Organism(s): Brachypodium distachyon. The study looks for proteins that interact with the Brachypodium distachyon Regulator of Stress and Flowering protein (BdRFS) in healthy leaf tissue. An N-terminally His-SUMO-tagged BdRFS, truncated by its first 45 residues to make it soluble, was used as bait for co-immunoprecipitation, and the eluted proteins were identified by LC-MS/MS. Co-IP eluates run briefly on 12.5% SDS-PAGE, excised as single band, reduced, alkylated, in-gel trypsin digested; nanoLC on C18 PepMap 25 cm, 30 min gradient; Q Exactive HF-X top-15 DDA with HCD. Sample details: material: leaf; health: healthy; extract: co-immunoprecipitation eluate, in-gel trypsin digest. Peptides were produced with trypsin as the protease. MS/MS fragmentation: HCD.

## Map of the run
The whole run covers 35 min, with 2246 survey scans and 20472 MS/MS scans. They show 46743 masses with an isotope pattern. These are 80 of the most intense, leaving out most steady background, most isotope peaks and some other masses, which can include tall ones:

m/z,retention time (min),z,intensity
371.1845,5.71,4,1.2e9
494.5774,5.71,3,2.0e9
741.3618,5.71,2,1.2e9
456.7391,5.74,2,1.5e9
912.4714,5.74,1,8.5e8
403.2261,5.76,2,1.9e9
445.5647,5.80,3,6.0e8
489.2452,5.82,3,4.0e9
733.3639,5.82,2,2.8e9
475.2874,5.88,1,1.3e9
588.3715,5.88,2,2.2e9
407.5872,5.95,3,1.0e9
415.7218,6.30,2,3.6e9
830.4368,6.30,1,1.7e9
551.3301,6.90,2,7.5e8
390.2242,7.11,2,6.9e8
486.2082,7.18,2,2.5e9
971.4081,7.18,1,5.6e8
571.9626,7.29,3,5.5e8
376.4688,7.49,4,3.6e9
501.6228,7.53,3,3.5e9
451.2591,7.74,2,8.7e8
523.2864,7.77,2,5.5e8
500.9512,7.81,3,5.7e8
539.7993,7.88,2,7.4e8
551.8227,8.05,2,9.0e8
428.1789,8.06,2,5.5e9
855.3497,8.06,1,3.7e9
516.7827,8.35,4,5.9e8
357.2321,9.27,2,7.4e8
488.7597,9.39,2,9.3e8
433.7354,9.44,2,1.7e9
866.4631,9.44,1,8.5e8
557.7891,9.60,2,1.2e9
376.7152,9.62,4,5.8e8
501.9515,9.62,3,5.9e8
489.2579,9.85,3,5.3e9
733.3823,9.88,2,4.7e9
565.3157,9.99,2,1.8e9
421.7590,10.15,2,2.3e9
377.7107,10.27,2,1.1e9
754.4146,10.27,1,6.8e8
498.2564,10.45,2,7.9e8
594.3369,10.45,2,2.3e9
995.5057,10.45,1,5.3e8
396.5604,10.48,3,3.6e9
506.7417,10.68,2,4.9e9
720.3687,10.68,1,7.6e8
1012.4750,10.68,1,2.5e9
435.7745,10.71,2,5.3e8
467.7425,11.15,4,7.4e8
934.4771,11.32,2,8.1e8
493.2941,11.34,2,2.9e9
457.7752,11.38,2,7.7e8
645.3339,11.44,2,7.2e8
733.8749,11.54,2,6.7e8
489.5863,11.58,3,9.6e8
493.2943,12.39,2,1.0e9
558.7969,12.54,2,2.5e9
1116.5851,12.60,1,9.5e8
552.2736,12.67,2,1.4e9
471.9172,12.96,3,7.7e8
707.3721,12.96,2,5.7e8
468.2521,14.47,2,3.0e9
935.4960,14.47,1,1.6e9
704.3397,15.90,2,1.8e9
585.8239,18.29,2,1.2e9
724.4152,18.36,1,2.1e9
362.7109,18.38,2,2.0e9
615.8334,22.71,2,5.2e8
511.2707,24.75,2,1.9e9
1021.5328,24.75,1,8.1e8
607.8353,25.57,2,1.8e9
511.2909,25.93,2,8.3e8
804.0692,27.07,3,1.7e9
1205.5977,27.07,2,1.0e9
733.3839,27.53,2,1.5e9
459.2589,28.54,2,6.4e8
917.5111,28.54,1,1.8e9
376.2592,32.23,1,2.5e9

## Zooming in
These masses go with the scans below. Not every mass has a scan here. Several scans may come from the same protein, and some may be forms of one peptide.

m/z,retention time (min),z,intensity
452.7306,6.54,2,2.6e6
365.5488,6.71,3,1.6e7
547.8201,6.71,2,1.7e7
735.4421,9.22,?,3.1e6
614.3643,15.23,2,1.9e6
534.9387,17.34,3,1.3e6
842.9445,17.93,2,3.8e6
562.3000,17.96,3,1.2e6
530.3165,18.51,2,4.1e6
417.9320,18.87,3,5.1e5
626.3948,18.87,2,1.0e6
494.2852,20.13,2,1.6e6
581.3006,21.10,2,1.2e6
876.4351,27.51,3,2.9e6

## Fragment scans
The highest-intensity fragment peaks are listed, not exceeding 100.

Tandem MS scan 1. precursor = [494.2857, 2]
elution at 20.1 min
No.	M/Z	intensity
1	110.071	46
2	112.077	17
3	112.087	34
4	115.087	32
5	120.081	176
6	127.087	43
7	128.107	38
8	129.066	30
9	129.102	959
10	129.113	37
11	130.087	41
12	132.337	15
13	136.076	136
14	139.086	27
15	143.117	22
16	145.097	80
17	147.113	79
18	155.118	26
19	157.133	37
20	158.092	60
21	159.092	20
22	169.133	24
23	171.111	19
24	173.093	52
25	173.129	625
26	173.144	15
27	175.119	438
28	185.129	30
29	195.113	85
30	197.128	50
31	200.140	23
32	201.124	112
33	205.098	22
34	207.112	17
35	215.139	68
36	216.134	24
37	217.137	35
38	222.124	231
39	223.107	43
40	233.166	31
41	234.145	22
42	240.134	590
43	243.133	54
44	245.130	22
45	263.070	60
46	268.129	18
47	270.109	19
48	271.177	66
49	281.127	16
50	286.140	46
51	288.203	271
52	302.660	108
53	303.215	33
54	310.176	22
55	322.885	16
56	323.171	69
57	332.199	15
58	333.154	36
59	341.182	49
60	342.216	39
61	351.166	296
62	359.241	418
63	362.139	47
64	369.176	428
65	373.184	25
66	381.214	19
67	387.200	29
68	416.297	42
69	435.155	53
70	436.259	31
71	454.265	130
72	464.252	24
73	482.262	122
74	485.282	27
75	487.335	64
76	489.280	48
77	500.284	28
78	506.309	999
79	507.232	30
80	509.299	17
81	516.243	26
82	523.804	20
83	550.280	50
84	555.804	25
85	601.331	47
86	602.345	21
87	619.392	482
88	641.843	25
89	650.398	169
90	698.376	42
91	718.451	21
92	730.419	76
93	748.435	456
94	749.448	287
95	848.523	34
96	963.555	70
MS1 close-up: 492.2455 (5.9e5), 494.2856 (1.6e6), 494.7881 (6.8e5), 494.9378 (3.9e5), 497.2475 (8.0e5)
Rank 1: [Gln->pyro-Glu]-QKEIFALR - 99%
Source protein: Succinate--CoA ligase [ADP-forming] subunit beta, mitochondrial (LOC100835038, I1IBP6)
Peak labels: {"immonium R-NH3": 112.087, "immonium F": 120.081, "immonium R": 129.113, "int(AL-CO)": 157.133, "y1-NH3": 158.092, "y1": 175.119, "int(AL)": 185.129, "int(EI-CO)": 215.139, "b2-H2O": 222.124, "b2-NH3": 223.107, "b2": 240.134, "int(EI)": 243.133, "y2-NH3": 271.177, "y2": 288.203, "int(IFA)": 332.199, "a3": 341.182, "y3-NH3": 342.216, "b3-H2O": 351.166, "y3": 359.241, "b3": 369.176, "a4": 454.265, "b4-H2O": 464.252, "b4": 482.262, "p-H2O++": 485.282, "y4-NH3": 489.280, "y4": 506.309, "y5": 619.392, "y6-H2O": 730.419, "y6": 748.435}

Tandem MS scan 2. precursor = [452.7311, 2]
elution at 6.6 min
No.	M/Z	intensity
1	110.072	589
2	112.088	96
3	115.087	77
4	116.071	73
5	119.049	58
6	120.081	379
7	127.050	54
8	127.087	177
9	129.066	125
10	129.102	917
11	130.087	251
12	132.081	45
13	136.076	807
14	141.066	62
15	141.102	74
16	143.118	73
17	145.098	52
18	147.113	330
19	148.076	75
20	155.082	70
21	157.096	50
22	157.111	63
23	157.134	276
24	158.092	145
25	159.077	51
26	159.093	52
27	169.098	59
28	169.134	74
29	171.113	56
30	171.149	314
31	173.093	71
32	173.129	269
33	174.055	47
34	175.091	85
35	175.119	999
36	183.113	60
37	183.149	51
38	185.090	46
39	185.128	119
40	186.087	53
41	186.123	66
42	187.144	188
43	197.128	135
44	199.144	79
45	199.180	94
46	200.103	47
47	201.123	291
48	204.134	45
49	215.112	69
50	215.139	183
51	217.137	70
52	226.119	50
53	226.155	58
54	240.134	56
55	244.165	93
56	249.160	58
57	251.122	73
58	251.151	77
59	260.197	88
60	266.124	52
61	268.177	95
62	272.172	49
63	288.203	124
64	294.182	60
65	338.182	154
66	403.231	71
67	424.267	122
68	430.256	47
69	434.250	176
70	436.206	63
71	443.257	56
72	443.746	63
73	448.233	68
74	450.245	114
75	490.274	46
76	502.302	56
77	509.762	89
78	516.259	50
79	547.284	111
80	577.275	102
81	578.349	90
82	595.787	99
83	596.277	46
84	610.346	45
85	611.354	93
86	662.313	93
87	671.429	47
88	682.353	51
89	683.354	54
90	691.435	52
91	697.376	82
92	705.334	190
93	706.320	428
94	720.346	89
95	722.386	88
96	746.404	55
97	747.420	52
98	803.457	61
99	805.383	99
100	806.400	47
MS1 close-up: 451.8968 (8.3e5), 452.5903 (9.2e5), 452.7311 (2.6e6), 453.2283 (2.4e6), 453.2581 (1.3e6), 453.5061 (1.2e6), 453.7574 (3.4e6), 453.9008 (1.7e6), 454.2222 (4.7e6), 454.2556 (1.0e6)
Rank 1: VVEEC[Carbamidomethyl]LR - 99%
Source protein: phosphoenolpyruvate carboxylase (LOC100842943, I1HD61)
Peak labels: {"immonium R-NH3": 112.088, "y1-NH3": 158.092, "a2": 171.149, "y1": 175.119, "b2": 199.144, "y2": 288.203, "y3": 448.233, "y4": 577.275, "y5": 706.320, "y6": 805.383}

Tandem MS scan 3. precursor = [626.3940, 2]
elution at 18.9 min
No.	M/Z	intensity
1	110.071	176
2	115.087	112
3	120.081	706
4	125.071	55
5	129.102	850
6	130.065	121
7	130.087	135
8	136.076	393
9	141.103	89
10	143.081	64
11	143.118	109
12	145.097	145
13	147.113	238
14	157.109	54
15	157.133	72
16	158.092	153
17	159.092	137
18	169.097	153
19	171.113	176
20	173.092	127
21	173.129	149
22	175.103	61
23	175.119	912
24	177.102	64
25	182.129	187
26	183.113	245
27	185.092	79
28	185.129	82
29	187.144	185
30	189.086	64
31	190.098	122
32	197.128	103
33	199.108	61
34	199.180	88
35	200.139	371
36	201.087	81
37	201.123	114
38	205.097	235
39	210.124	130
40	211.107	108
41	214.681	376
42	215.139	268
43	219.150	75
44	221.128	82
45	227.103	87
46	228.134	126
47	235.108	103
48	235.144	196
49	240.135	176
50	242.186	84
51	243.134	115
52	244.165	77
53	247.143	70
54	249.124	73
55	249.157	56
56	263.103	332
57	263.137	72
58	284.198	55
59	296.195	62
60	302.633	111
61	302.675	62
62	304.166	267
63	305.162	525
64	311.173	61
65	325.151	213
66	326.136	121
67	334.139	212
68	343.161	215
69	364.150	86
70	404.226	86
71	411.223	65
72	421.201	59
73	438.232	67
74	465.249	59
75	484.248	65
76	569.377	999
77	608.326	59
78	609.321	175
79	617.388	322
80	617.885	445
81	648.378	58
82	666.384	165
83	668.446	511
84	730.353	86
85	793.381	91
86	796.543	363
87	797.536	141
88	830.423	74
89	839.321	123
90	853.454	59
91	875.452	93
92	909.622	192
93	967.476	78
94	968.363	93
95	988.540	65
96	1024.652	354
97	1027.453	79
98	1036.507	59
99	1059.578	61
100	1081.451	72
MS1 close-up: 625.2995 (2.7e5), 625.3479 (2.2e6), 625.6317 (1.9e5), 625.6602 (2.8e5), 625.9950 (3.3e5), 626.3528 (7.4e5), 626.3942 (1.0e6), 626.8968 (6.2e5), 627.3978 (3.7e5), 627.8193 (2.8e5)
Rank 1: QVDLKVPVVVR - 99%
Source protein: Succinate--CoA ligase [ADP-forming] subunit beta, mitochondrial (LOC100835038, I1IBP6)
Peak labels: {"y1-H2O": 157.109, "y1-NH3": 158.092, "y1": 175.119, "a2": 200.139, "b2-H2O": 210.124, "b2-NH3": 211.107, "b2": 228.134, "int(VPV)": 296.195, "b3-H2O": 325.151, "b3-NH3": 326.136, "b3": 343.161, "b4-H2O": 438.232, "y5": 569.377, "p-H2O++": 617.388, "p-NH3++": 617.885, "b6-NH3": 666.384, "y6": 668.446, "y7": 796.543, "y8": 909.622, "y9": 1024.652}

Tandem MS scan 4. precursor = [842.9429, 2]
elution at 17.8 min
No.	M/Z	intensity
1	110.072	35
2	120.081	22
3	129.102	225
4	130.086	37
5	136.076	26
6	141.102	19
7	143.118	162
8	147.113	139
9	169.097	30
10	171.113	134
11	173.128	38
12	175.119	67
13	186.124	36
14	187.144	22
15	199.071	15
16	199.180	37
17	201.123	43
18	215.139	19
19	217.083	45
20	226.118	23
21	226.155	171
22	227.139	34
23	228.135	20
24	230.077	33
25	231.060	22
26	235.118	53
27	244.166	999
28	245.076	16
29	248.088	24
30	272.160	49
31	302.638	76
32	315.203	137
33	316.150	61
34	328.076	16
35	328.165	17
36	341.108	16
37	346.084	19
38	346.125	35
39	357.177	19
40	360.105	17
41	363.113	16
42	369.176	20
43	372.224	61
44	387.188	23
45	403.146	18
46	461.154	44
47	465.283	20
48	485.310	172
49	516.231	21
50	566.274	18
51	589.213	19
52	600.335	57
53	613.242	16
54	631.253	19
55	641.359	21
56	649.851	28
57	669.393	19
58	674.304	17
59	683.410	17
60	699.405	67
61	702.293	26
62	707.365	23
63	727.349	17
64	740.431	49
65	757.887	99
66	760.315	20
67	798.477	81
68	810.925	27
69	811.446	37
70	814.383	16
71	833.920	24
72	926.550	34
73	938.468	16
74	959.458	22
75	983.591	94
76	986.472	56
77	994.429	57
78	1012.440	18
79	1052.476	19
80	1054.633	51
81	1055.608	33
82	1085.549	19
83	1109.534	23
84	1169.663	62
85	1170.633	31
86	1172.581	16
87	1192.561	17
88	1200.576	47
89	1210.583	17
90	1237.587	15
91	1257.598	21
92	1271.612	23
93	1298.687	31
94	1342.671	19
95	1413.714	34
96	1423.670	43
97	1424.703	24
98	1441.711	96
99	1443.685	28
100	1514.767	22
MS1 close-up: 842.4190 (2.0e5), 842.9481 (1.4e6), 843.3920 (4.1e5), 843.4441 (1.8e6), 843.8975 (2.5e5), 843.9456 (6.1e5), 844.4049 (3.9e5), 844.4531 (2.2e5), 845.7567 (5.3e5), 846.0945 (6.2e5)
Rank 1: GITDEDAGKVVDGLAPK - 99%
Source protein: Succinate--CoA ligase [ADP-forming] subunit beta, mitochondrial (LOC100835038, I1IBP6)
Peak labels: {"y1-H2O": 129.102, "y1-NH3": 130.086, "int(AP-CO)": 141.102, "a2": 143.118, "y1": 147.113, "int(AP)": 169.097, "b2": 171.113, "int(GK)": 186.124, "int(IT-CO)": 187.144, "int(TD-H2O)": 199.071, "int(IT)": 215.139, "int(TD)": 217.083, "y2-H2O": 226.155, "y2-NH3": 227.139, "y2": 244.166, "int(DE)": 245.076, "b3": 272.160, "y3": 315.203, "int(TDE)": 346.125, "int(DGLA)": 357.177, "int(DED)": 360.105, "b4-H2O": 369.176, "b4": 387.188, "int(TDED)": 461.154, "y5": 485.310, "b5": 516.231, "y6": 600.335, "b6-H2O": 613.242, "b6": 631.253, "y13++": 649.851, "a7": 674.304, "y7": 699.405, "b7": 702.293, "y14++": 707.365, "y15++": 757.887, "y8": 798.477, "y10": 983.591, "b10": 986.472, "y11": 1054.633, "b11": 1085.549, "y12": 1169.663, "a12": 1172.581, "b12": 1200.576, "b13": 1257.598, "y13": 1298.687, "y14": 1413.714, "b15-NH3": 1424.703, "b15": 1441.711, "y15": 1514.767}

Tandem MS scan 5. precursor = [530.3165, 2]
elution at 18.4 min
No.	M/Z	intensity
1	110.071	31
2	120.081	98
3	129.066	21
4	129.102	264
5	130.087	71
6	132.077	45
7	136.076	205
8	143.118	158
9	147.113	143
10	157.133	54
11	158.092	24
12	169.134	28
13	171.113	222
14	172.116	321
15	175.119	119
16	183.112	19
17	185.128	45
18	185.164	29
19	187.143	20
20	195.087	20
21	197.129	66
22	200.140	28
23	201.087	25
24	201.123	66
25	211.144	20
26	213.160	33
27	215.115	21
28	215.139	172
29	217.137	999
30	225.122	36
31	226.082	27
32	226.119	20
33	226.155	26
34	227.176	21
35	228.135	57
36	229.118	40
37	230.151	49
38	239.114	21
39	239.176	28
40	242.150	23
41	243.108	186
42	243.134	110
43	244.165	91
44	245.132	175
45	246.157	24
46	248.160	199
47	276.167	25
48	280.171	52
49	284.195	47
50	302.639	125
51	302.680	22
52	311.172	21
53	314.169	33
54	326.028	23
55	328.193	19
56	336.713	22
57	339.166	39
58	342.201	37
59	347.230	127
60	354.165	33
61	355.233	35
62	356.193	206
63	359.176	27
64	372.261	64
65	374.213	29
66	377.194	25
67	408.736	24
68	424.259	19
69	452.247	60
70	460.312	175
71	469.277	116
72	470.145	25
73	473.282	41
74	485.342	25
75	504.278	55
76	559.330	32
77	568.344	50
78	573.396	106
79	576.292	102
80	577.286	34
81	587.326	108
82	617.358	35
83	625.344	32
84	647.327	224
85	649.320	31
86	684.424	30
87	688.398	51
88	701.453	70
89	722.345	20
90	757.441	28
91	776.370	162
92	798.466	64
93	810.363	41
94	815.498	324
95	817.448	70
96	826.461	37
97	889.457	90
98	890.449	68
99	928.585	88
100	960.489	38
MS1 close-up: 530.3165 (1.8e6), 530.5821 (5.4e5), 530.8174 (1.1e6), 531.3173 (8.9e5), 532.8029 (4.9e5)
Rank 1: MLNQILVTK - 99%
Source protein: Succinate--CoA ligase [ADP-forming] subunit beta, mitochondrial (LOC100835038, I1IBP6)
Peak labels: {"y1-H2O": 129.102, "y1-NH3": 130.087, "y1": 147.113, "a2": 217.137, "y2-H2O": 230.151, "b2": 245.132, "y2": 248.160, "y3": 347.230, "int(QIL)": 355.233, "int(LNQ)": 356.193, "b3": 359.176, "y4": 460.312, "int(LNQI)": 469.277, "y5": 573.396, "y6-NH3": 684.424, "y6": 701.453, "y7-NH3": 798.466, "y7": 815.498, "y8": 928.585}

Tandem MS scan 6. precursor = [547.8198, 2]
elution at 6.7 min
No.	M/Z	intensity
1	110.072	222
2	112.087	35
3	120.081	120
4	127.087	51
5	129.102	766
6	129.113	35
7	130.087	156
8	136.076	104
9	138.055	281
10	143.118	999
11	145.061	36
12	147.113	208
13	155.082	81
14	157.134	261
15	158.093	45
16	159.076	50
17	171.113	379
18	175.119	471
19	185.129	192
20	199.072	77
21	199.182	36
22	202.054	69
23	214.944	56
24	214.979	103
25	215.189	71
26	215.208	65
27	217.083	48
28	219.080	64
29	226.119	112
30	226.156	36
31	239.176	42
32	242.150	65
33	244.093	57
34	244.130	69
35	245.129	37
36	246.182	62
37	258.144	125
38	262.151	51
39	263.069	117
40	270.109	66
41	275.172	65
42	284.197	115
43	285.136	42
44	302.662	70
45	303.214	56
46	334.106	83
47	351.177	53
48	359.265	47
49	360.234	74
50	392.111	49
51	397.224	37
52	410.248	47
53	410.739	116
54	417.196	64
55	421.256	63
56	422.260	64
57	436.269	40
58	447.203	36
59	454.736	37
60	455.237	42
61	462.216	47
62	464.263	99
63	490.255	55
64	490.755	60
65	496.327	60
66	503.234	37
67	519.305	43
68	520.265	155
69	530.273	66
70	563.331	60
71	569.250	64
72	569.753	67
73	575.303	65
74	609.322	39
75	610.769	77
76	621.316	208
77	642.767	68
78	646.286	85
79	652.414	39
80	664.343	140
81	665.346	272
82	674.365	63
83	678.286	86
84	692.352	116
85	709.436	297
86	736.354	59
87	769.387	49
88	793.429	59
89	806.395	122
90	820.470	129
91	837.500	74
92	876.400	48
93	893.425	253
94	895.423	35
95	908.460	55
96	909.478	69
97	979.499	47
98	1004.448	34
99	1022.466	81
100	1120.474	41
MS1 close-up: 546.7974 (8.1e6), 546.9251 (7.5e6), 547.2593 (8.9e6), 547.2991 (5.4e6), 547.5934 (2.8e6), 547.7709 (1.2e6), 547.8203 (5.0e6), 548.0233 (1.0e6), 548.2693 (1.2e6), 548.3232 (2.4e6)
Rank 1: SGLQGGVHIVK - 90%
Source protein: Succinate--CoA ligase [ADP-forming] subunit beta, mitochondrial (LOC100835038, I1IBP6)
Peak labels: {"immonium H": 110.072, "y1-H2O": 129.102, "y1-NH3": 130.087, "b2": 145.061, "y1": 147.113, "y2": 246.182, "b3": 258.144, "y3": 359.265, "y8-NH3++": 410.739, "y4": 496.327, "y6": 652.414, "y7": 709.436, "y8-NH3": 820.470, "y8": 837.500}
Probably mixed in: GILAM[Oxidation]DESNATC[Carbamidomethyl]GKR (3+, m/z 546.93): b2 171.113, y1 175.119, b3 284.197, y2 303.214, y3 360.234, y4 520.265, y5 621.316, y6 692.352, y7 806.395, y8 893.425, y9 1022.466

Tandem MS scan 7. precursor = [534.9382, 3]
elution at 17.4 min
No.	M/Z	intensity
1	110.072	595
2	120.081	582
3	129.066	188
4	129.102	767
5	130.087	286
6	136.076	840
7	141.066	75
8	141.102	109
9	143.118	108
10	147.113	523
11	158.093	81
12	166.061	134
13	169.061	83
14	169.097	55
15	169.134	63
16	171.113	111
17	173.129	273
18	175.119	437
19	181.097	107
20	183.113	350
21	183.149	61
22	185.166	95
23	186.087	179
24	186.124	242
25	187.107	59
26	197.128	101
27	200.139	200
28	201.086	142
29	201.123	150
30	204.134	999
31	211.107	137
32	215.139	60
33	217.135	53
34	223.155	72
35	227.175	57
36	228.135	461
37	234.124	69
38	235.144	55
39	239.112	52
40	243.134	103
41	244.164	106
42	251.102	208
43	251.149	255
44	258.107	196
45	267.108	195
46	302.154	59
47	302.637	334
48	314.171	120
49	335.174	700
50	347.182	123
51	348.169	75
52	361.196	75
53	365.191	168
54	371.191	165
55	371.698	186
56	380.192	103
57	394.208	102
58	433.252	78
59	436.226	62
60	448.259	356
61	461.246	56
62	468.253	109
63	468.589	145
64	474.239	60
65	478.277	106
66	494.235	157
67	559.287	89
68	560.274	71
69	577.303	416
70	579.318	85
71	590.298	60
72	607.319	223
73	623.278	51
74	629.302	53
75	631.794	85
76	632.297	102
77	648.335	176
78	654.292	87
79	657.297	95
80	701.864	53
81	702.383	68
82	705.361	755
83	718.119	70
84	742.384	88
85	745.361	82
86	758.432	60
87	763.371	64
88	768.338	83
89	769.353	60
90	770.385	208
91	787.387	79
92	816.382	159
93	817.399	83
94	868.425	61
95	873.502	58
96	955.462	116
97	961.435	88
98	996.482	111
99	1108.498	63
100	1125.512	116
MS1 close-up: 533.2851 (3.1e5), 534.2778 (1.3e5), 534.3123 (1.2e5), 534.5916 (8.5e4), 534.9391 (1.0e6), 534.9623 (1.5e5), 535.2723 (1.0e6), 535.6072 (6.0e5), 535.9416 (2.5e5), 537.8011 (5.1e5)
Rank 1: LNIHEYQGAELMGK - 99%
Source protein: Succinate--CoA ligase [ADP-forming] subunit beta, mitochondrial (LOC100835038, I1IBP6)
Peak labels: {"immonium H": 110.072, "int(GA)": 129.066, "y1-H2O": 129.102, "y1-NH3": 130.087, "immonium Y": 136.076, "y1": 147.113, "int(QG-CO)": 158.093, "int(QG)": 186.087, "y2-H2O": 186.124, "y2-NH3": 187.107, "a2": 200.139, "int(AE)": 201.086, "y2": 204.134, "b2-NH3": 211.107, "int(EL-CO)": 215.139, "int(IH-CO)": 223.155, "b2": 228.135, "int(HE-CO)": 239.112, "int(EL)": 243.134, "int(IH)": 251.149, "int(GAE)": 258.107, "int(HE)": 267.108, "int(LMG)": 302.154, "int(AEL)": 314.171, "y3": 335.174, "int(NIH)": 365.191, "int(GAEL)": 371.191, "int(IHE)": 380.192, "y4": 448.259, "b4-NH3": 461.246, "b4": 478.277, "int(NIHE)": 494.235, "y5-H2O": 559.287, "y5-NH3": 560.274, "y5": 577.303, "b5-NH3": 590.298, "b5": 607.319, "y11-NH3++": 623.278, "y11++": 631.794, "y11++ 13C": 632.297, "y6": 648.335, "y7": 705.361, "a6": 742.384, "y13++": 745.361, "b6": 770.385, "y8-NH3": 816.382, "b8": 955.462, "y9": 996.482, "y10-NH3": 1108.498, "y10": 1125.512}

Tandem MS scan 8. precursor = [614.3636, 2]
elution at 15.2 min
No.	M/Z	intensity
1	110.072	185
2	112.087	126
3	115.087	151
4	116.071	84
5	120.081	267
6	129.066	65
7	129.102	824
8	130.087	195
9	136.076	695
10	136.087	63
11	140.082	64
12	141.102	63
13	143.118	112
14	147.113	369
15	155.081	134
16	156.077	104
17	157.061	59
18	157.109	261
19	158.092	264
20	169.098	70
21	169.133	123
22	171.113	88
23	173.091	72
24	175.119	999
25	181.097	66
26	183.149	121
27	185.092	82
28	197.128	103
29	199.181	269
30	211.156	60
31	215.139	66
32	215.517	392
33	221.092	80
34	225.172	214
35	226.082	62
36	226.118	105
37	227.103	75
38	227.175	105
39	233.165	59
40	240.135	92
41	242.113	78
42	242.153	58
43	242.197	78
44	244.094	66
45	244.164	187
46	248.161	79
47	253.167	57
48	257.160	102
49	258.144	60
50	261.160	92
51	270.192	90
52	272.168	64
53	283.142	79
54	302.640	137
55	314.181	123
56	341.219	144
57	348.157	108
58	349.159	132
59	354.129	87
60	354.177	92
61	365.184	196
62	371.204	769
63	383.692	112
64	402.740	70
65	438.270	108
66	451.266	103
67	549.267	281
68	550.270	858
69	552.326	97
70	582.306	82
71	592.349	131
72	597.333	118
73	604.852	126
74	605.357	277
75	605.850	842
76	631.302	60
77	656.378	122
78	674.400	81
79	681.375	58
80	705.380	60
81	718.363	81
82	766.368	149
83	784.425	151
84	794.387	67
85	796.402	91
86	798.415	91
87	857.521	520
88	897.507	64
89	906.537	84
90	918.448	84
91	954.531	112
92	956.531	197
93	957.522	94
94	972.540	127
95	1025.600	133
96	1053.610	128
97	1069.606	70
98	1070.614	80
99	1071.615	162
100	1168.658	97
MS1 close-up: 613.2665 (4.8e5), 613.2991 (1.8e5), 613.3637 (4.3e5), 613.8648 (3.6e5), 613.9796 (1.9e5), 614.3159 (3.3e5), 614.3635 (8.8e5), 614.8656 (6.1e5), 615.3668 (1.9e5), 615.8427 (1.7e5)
Rank 1: RVDTALAGIGVR - 99%
Source protein: phosphoenolpyruvate carboxylase (LOC100842943, I1HD61)
Peak labels: {"immonium R-NH3": 112.087, "y1-H2O": 157.109, "y1-NH3": 158.092, "y1": 175.119, "y2-NH3": 257.160, "y3-NH3": 314.181, "b3-NH3": 354.177, "b3": 371.204, "p-H2O++": 605.357, "p-NH3++": 605.850, "b6": 656.378, "b8": 784.425, "y9": 857.521, "b9": 897.507, "b10": 954.531, "y10": 972.540, "b11": 1053.610, "y11": 1071.615}

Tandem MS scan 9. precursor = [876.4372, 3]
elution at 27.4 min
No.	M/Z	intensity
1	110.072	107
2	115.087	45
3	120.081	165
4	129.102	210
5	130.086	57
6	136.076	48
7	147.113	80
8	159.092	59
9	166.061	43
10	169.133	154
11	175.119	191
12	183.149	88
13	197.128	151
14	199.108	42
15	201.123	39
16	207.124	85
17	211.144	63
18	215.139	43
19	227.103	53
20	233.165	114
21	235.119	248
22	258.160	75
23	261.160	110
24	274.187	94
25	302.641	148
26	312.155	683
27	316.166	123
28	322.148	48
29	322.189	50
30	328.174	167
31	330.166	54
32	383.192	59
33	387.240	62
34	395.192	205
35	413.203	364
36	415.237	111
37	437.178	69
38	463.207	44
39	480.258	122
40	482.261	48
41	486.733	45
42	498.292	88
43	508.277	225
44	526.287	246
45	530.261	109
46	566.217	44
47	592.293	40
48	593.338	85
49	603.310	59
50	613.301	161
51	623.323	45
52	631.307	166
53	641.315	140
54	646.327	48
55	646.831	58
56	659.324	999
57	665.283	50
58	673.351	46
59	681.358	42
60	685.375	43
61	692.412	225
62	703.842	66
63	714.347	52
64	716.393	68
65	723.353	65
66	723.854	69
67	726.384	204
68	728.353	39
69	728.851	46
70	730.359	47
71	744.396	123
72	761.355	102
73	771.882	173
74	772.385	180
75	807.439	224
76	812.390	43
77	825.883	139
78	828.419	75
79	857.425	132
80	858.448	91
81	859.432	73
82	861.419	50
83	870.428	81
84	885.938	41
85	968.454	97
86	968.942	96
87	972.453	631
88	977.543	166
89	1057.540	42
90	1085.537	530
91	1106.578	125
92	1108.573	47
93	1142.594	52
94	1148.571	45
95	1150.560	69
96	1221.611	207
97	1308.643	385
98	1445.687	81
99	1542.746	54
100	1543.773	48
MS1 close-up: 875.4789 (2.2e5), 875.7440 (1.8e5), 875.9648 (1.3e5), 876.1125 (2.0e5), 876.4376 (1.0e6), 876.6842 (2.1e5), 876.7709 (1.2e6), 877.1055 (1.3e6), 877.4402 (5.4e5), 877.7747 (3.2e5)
Rank 1: GNRPLFGDDLPHSDEVADVLGTFR - 99%
Source protein: phosphoenolpyruvate carboxylase (LOC100842943, I1HD61)
Peak labels: {"immonium H": 110.072, "immonium F": 120.081, "y1": 175.119, "int(PHS)": 322.148, "y2": 322.189, "b3": 328.174, "int(PLFG)": 415.237, "int(PHSD)": 437.178, "y4": 480.258, "b9++": 486.733, "int(PLFGD)": 530.261, "int(PHSDE)": 566.217, "y5": 593.338, "b6": 685.375, "y6": 692.412, "b13++": 703.842, "y13-H2O++": 714.347, "y13++": 723.353, "y13++ 13C": 723.854, "b14++": 761.355, "y14++": 771.882, "y14++ 13C": 772.385, "y7": 807.439, "b15++": 825.883, "y15++": 828.419, "b8": 857.425, "p-H2O+++": 870.428, "y16++": 885.938, "b18++": 968.454, "b9": 972.453, "y9": 977.543, "a10": 1057.540, "b10": 1085.537, "y10": 1106.578, "y21++": 1150.560, "y11": 1221.611, "y12": 1308.643, "y13": 1445.687, "y14": 1542.746}

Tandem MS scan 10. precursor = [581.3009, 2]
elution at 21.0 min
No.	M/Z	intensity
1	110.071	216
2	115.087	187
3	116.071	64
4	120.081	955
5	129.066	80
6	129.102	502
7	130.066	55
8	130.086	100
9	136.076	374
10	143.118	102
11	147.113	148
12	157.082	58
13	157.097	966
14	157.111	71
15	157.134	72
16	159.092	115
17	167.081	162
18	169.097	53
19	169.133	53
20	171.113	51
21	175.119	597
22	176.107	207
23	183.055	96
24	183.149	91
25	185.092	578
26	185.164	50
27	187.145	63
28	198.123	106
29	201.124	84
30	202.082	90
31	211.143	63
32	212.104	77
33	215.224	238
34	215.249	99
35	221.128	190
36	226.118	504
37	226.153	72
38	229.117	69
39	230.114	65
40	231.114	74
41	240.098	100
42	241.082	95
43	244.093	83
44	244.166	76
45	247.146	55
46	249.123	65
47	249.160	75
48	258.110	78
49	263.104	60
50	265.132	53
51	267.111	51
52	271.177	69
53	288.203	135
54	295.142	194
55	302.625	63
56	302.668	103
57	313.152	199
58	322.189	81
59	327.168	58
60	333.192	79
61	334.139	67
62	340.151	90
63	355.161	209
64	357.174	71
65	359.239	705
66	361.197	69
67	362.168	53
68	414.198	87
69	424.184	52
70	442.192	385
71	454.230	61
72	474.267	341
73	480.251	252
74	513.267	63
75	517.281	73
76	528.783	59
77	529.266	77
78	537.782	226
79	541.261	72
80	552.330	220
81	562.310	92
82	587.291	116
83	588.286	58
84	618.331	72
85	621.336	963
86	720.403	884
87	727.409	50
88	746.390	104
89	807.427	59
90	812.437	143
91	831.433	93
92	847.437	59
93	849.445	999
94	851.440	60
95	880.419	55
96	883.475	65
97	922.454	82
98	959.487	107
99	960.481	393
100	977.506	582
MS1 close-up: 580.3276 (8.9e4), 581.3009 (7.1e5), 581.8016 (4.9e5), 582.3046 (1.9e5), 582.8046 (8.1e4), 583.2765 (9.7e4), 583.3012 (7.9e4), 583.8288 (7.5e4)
Rank 1: SPQEVFDALR - 99%
Source protein: phosphoenolpyruvate carboxylase (LOC100842943, I1HD61)
Peak labels: {"immonium F": 120.081, "a2": 157.097, "b2-H2O": 167.081, "y1": 175.119, "b2": 185.092, "int(PQ-CO)": 198.123, "int(EV-CO)": 201.124, "int(PQ)": 226.118, "int(EV)": 229.117, "int(QE-CO)": 230.114, "int(QE-H2O)": 240.098, "int(VF)": 247.146, "int(QE)": 258.110, "int(FD)": 263.104, "y2-NH3": 271.177, "y2": 288.203, "b3-H2O": 295.142, "b3": 313.152, "int(FDA)": 334.139, "int(PQE)": 355.161, "int(QEV)": 357.174, "y3": 359.239, "int(VFD)": 362.168, "a4": 414.198, "b4-H2O": 424.184, "b4": 442.192, "int(PQEV)": 454.230, "y4": 474.267, "y8-H2O++": 480.251, "a5": 513.267, "y9-NH3++": 529.266, "y9++": 537.782, "b5": 541.261, "y5": 621.336, "y6": 720.403, "y7-H2O": 831.433, "y7": 849.445, "y8-H2O": 959.487, "y8-NH3": 960.481, "y8": 977.506}

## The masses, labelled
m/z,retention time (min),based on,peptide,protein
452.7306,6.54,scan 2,VVEEC[Carbamidomethyl]LR,phosphoenolpyruvate carboxylase (I1HD61)
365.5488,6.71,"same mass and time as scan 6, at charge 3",SGLQGGVHIVK,"Succinate--CoA ligase [ADP-forming] subunit beta, mitochondrial (I1IBP6)"
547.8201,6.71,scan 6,SGLQGGVHIVK,"Succinate--CoA ligase [ADP-forming] subunit beta, mitochondrial (I1IBP6)"
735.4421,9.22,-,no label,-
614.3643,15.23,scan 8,RVDTALAGIGVR,phosphoenolpyruvate carboxylase (I1HD61)
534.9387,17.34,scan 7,LNIHEYQGAELMGK,"Succinate--CoA ligase [ADP-forming] subunit beta, mitochondrial (I1IBP6)"
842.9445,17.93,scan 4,GITDEDAGKVVDGLAPK,"Succinate--CoA ligase [ADP-forming] subunit beta, mitochondrial (I1IBP6)"
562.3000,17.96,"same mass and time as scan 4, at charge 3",GITDEDAGKVVDGLAPK,"Succinate--CoA ligase [ADP-forming] subunit beta, mitochondrial (I1IBP6)"
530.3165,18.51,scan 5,MLNQILVTK,"Succinate--CoA ligase [ADP-forming] subunit beta, mitochondrial (I1IBP6)"
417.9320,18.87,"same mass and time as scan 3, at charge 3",QVDLKVPVVVR,"Succinate--CoA ligase [ADP-forming] subunit beta, mitochondrial (I1IBP6)"
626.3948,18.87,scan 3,QVDLKVPVVVR,"Succinate--CoA ligase [ADP-forming] subunit beta, mitochondrial (I1IBP6)"
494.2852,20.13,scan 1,[Gln->pyro-Glu]-QKEIFALR,"Succinate--CoA ligase [ADP-forming] subunit beta, mitochondrial (I1IBP6)"
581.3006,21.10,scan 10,SPQEVFDALR,phosphoenolpyruvate carboxylase (I1HD61)
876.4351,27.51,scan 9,GNRPLFGDDLPHSDEVADVLGTFR,phosphoenolpyruvate carboxylase (I1HD61)

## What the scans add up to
- Scans 1, 3, 4, 5, 6 and 7: 6 peptides of Succinate--CoA ligase [ADP-forming] subunit beta, mitochondrial (LOC100835038, I1IBP6). These scans cover residues 28-41, 90-100, 111-119, 189-205, 261-268 and 373-383 of its 422 residues.
- Scans 2, 8, 9 and 10: 4 peptides of phosphoenolpyruvate carboxylase (LOC100842943, I1HD61). These scans cover residues 94-100, 193-202, 298-309 and 532-555 of its 1006 residues.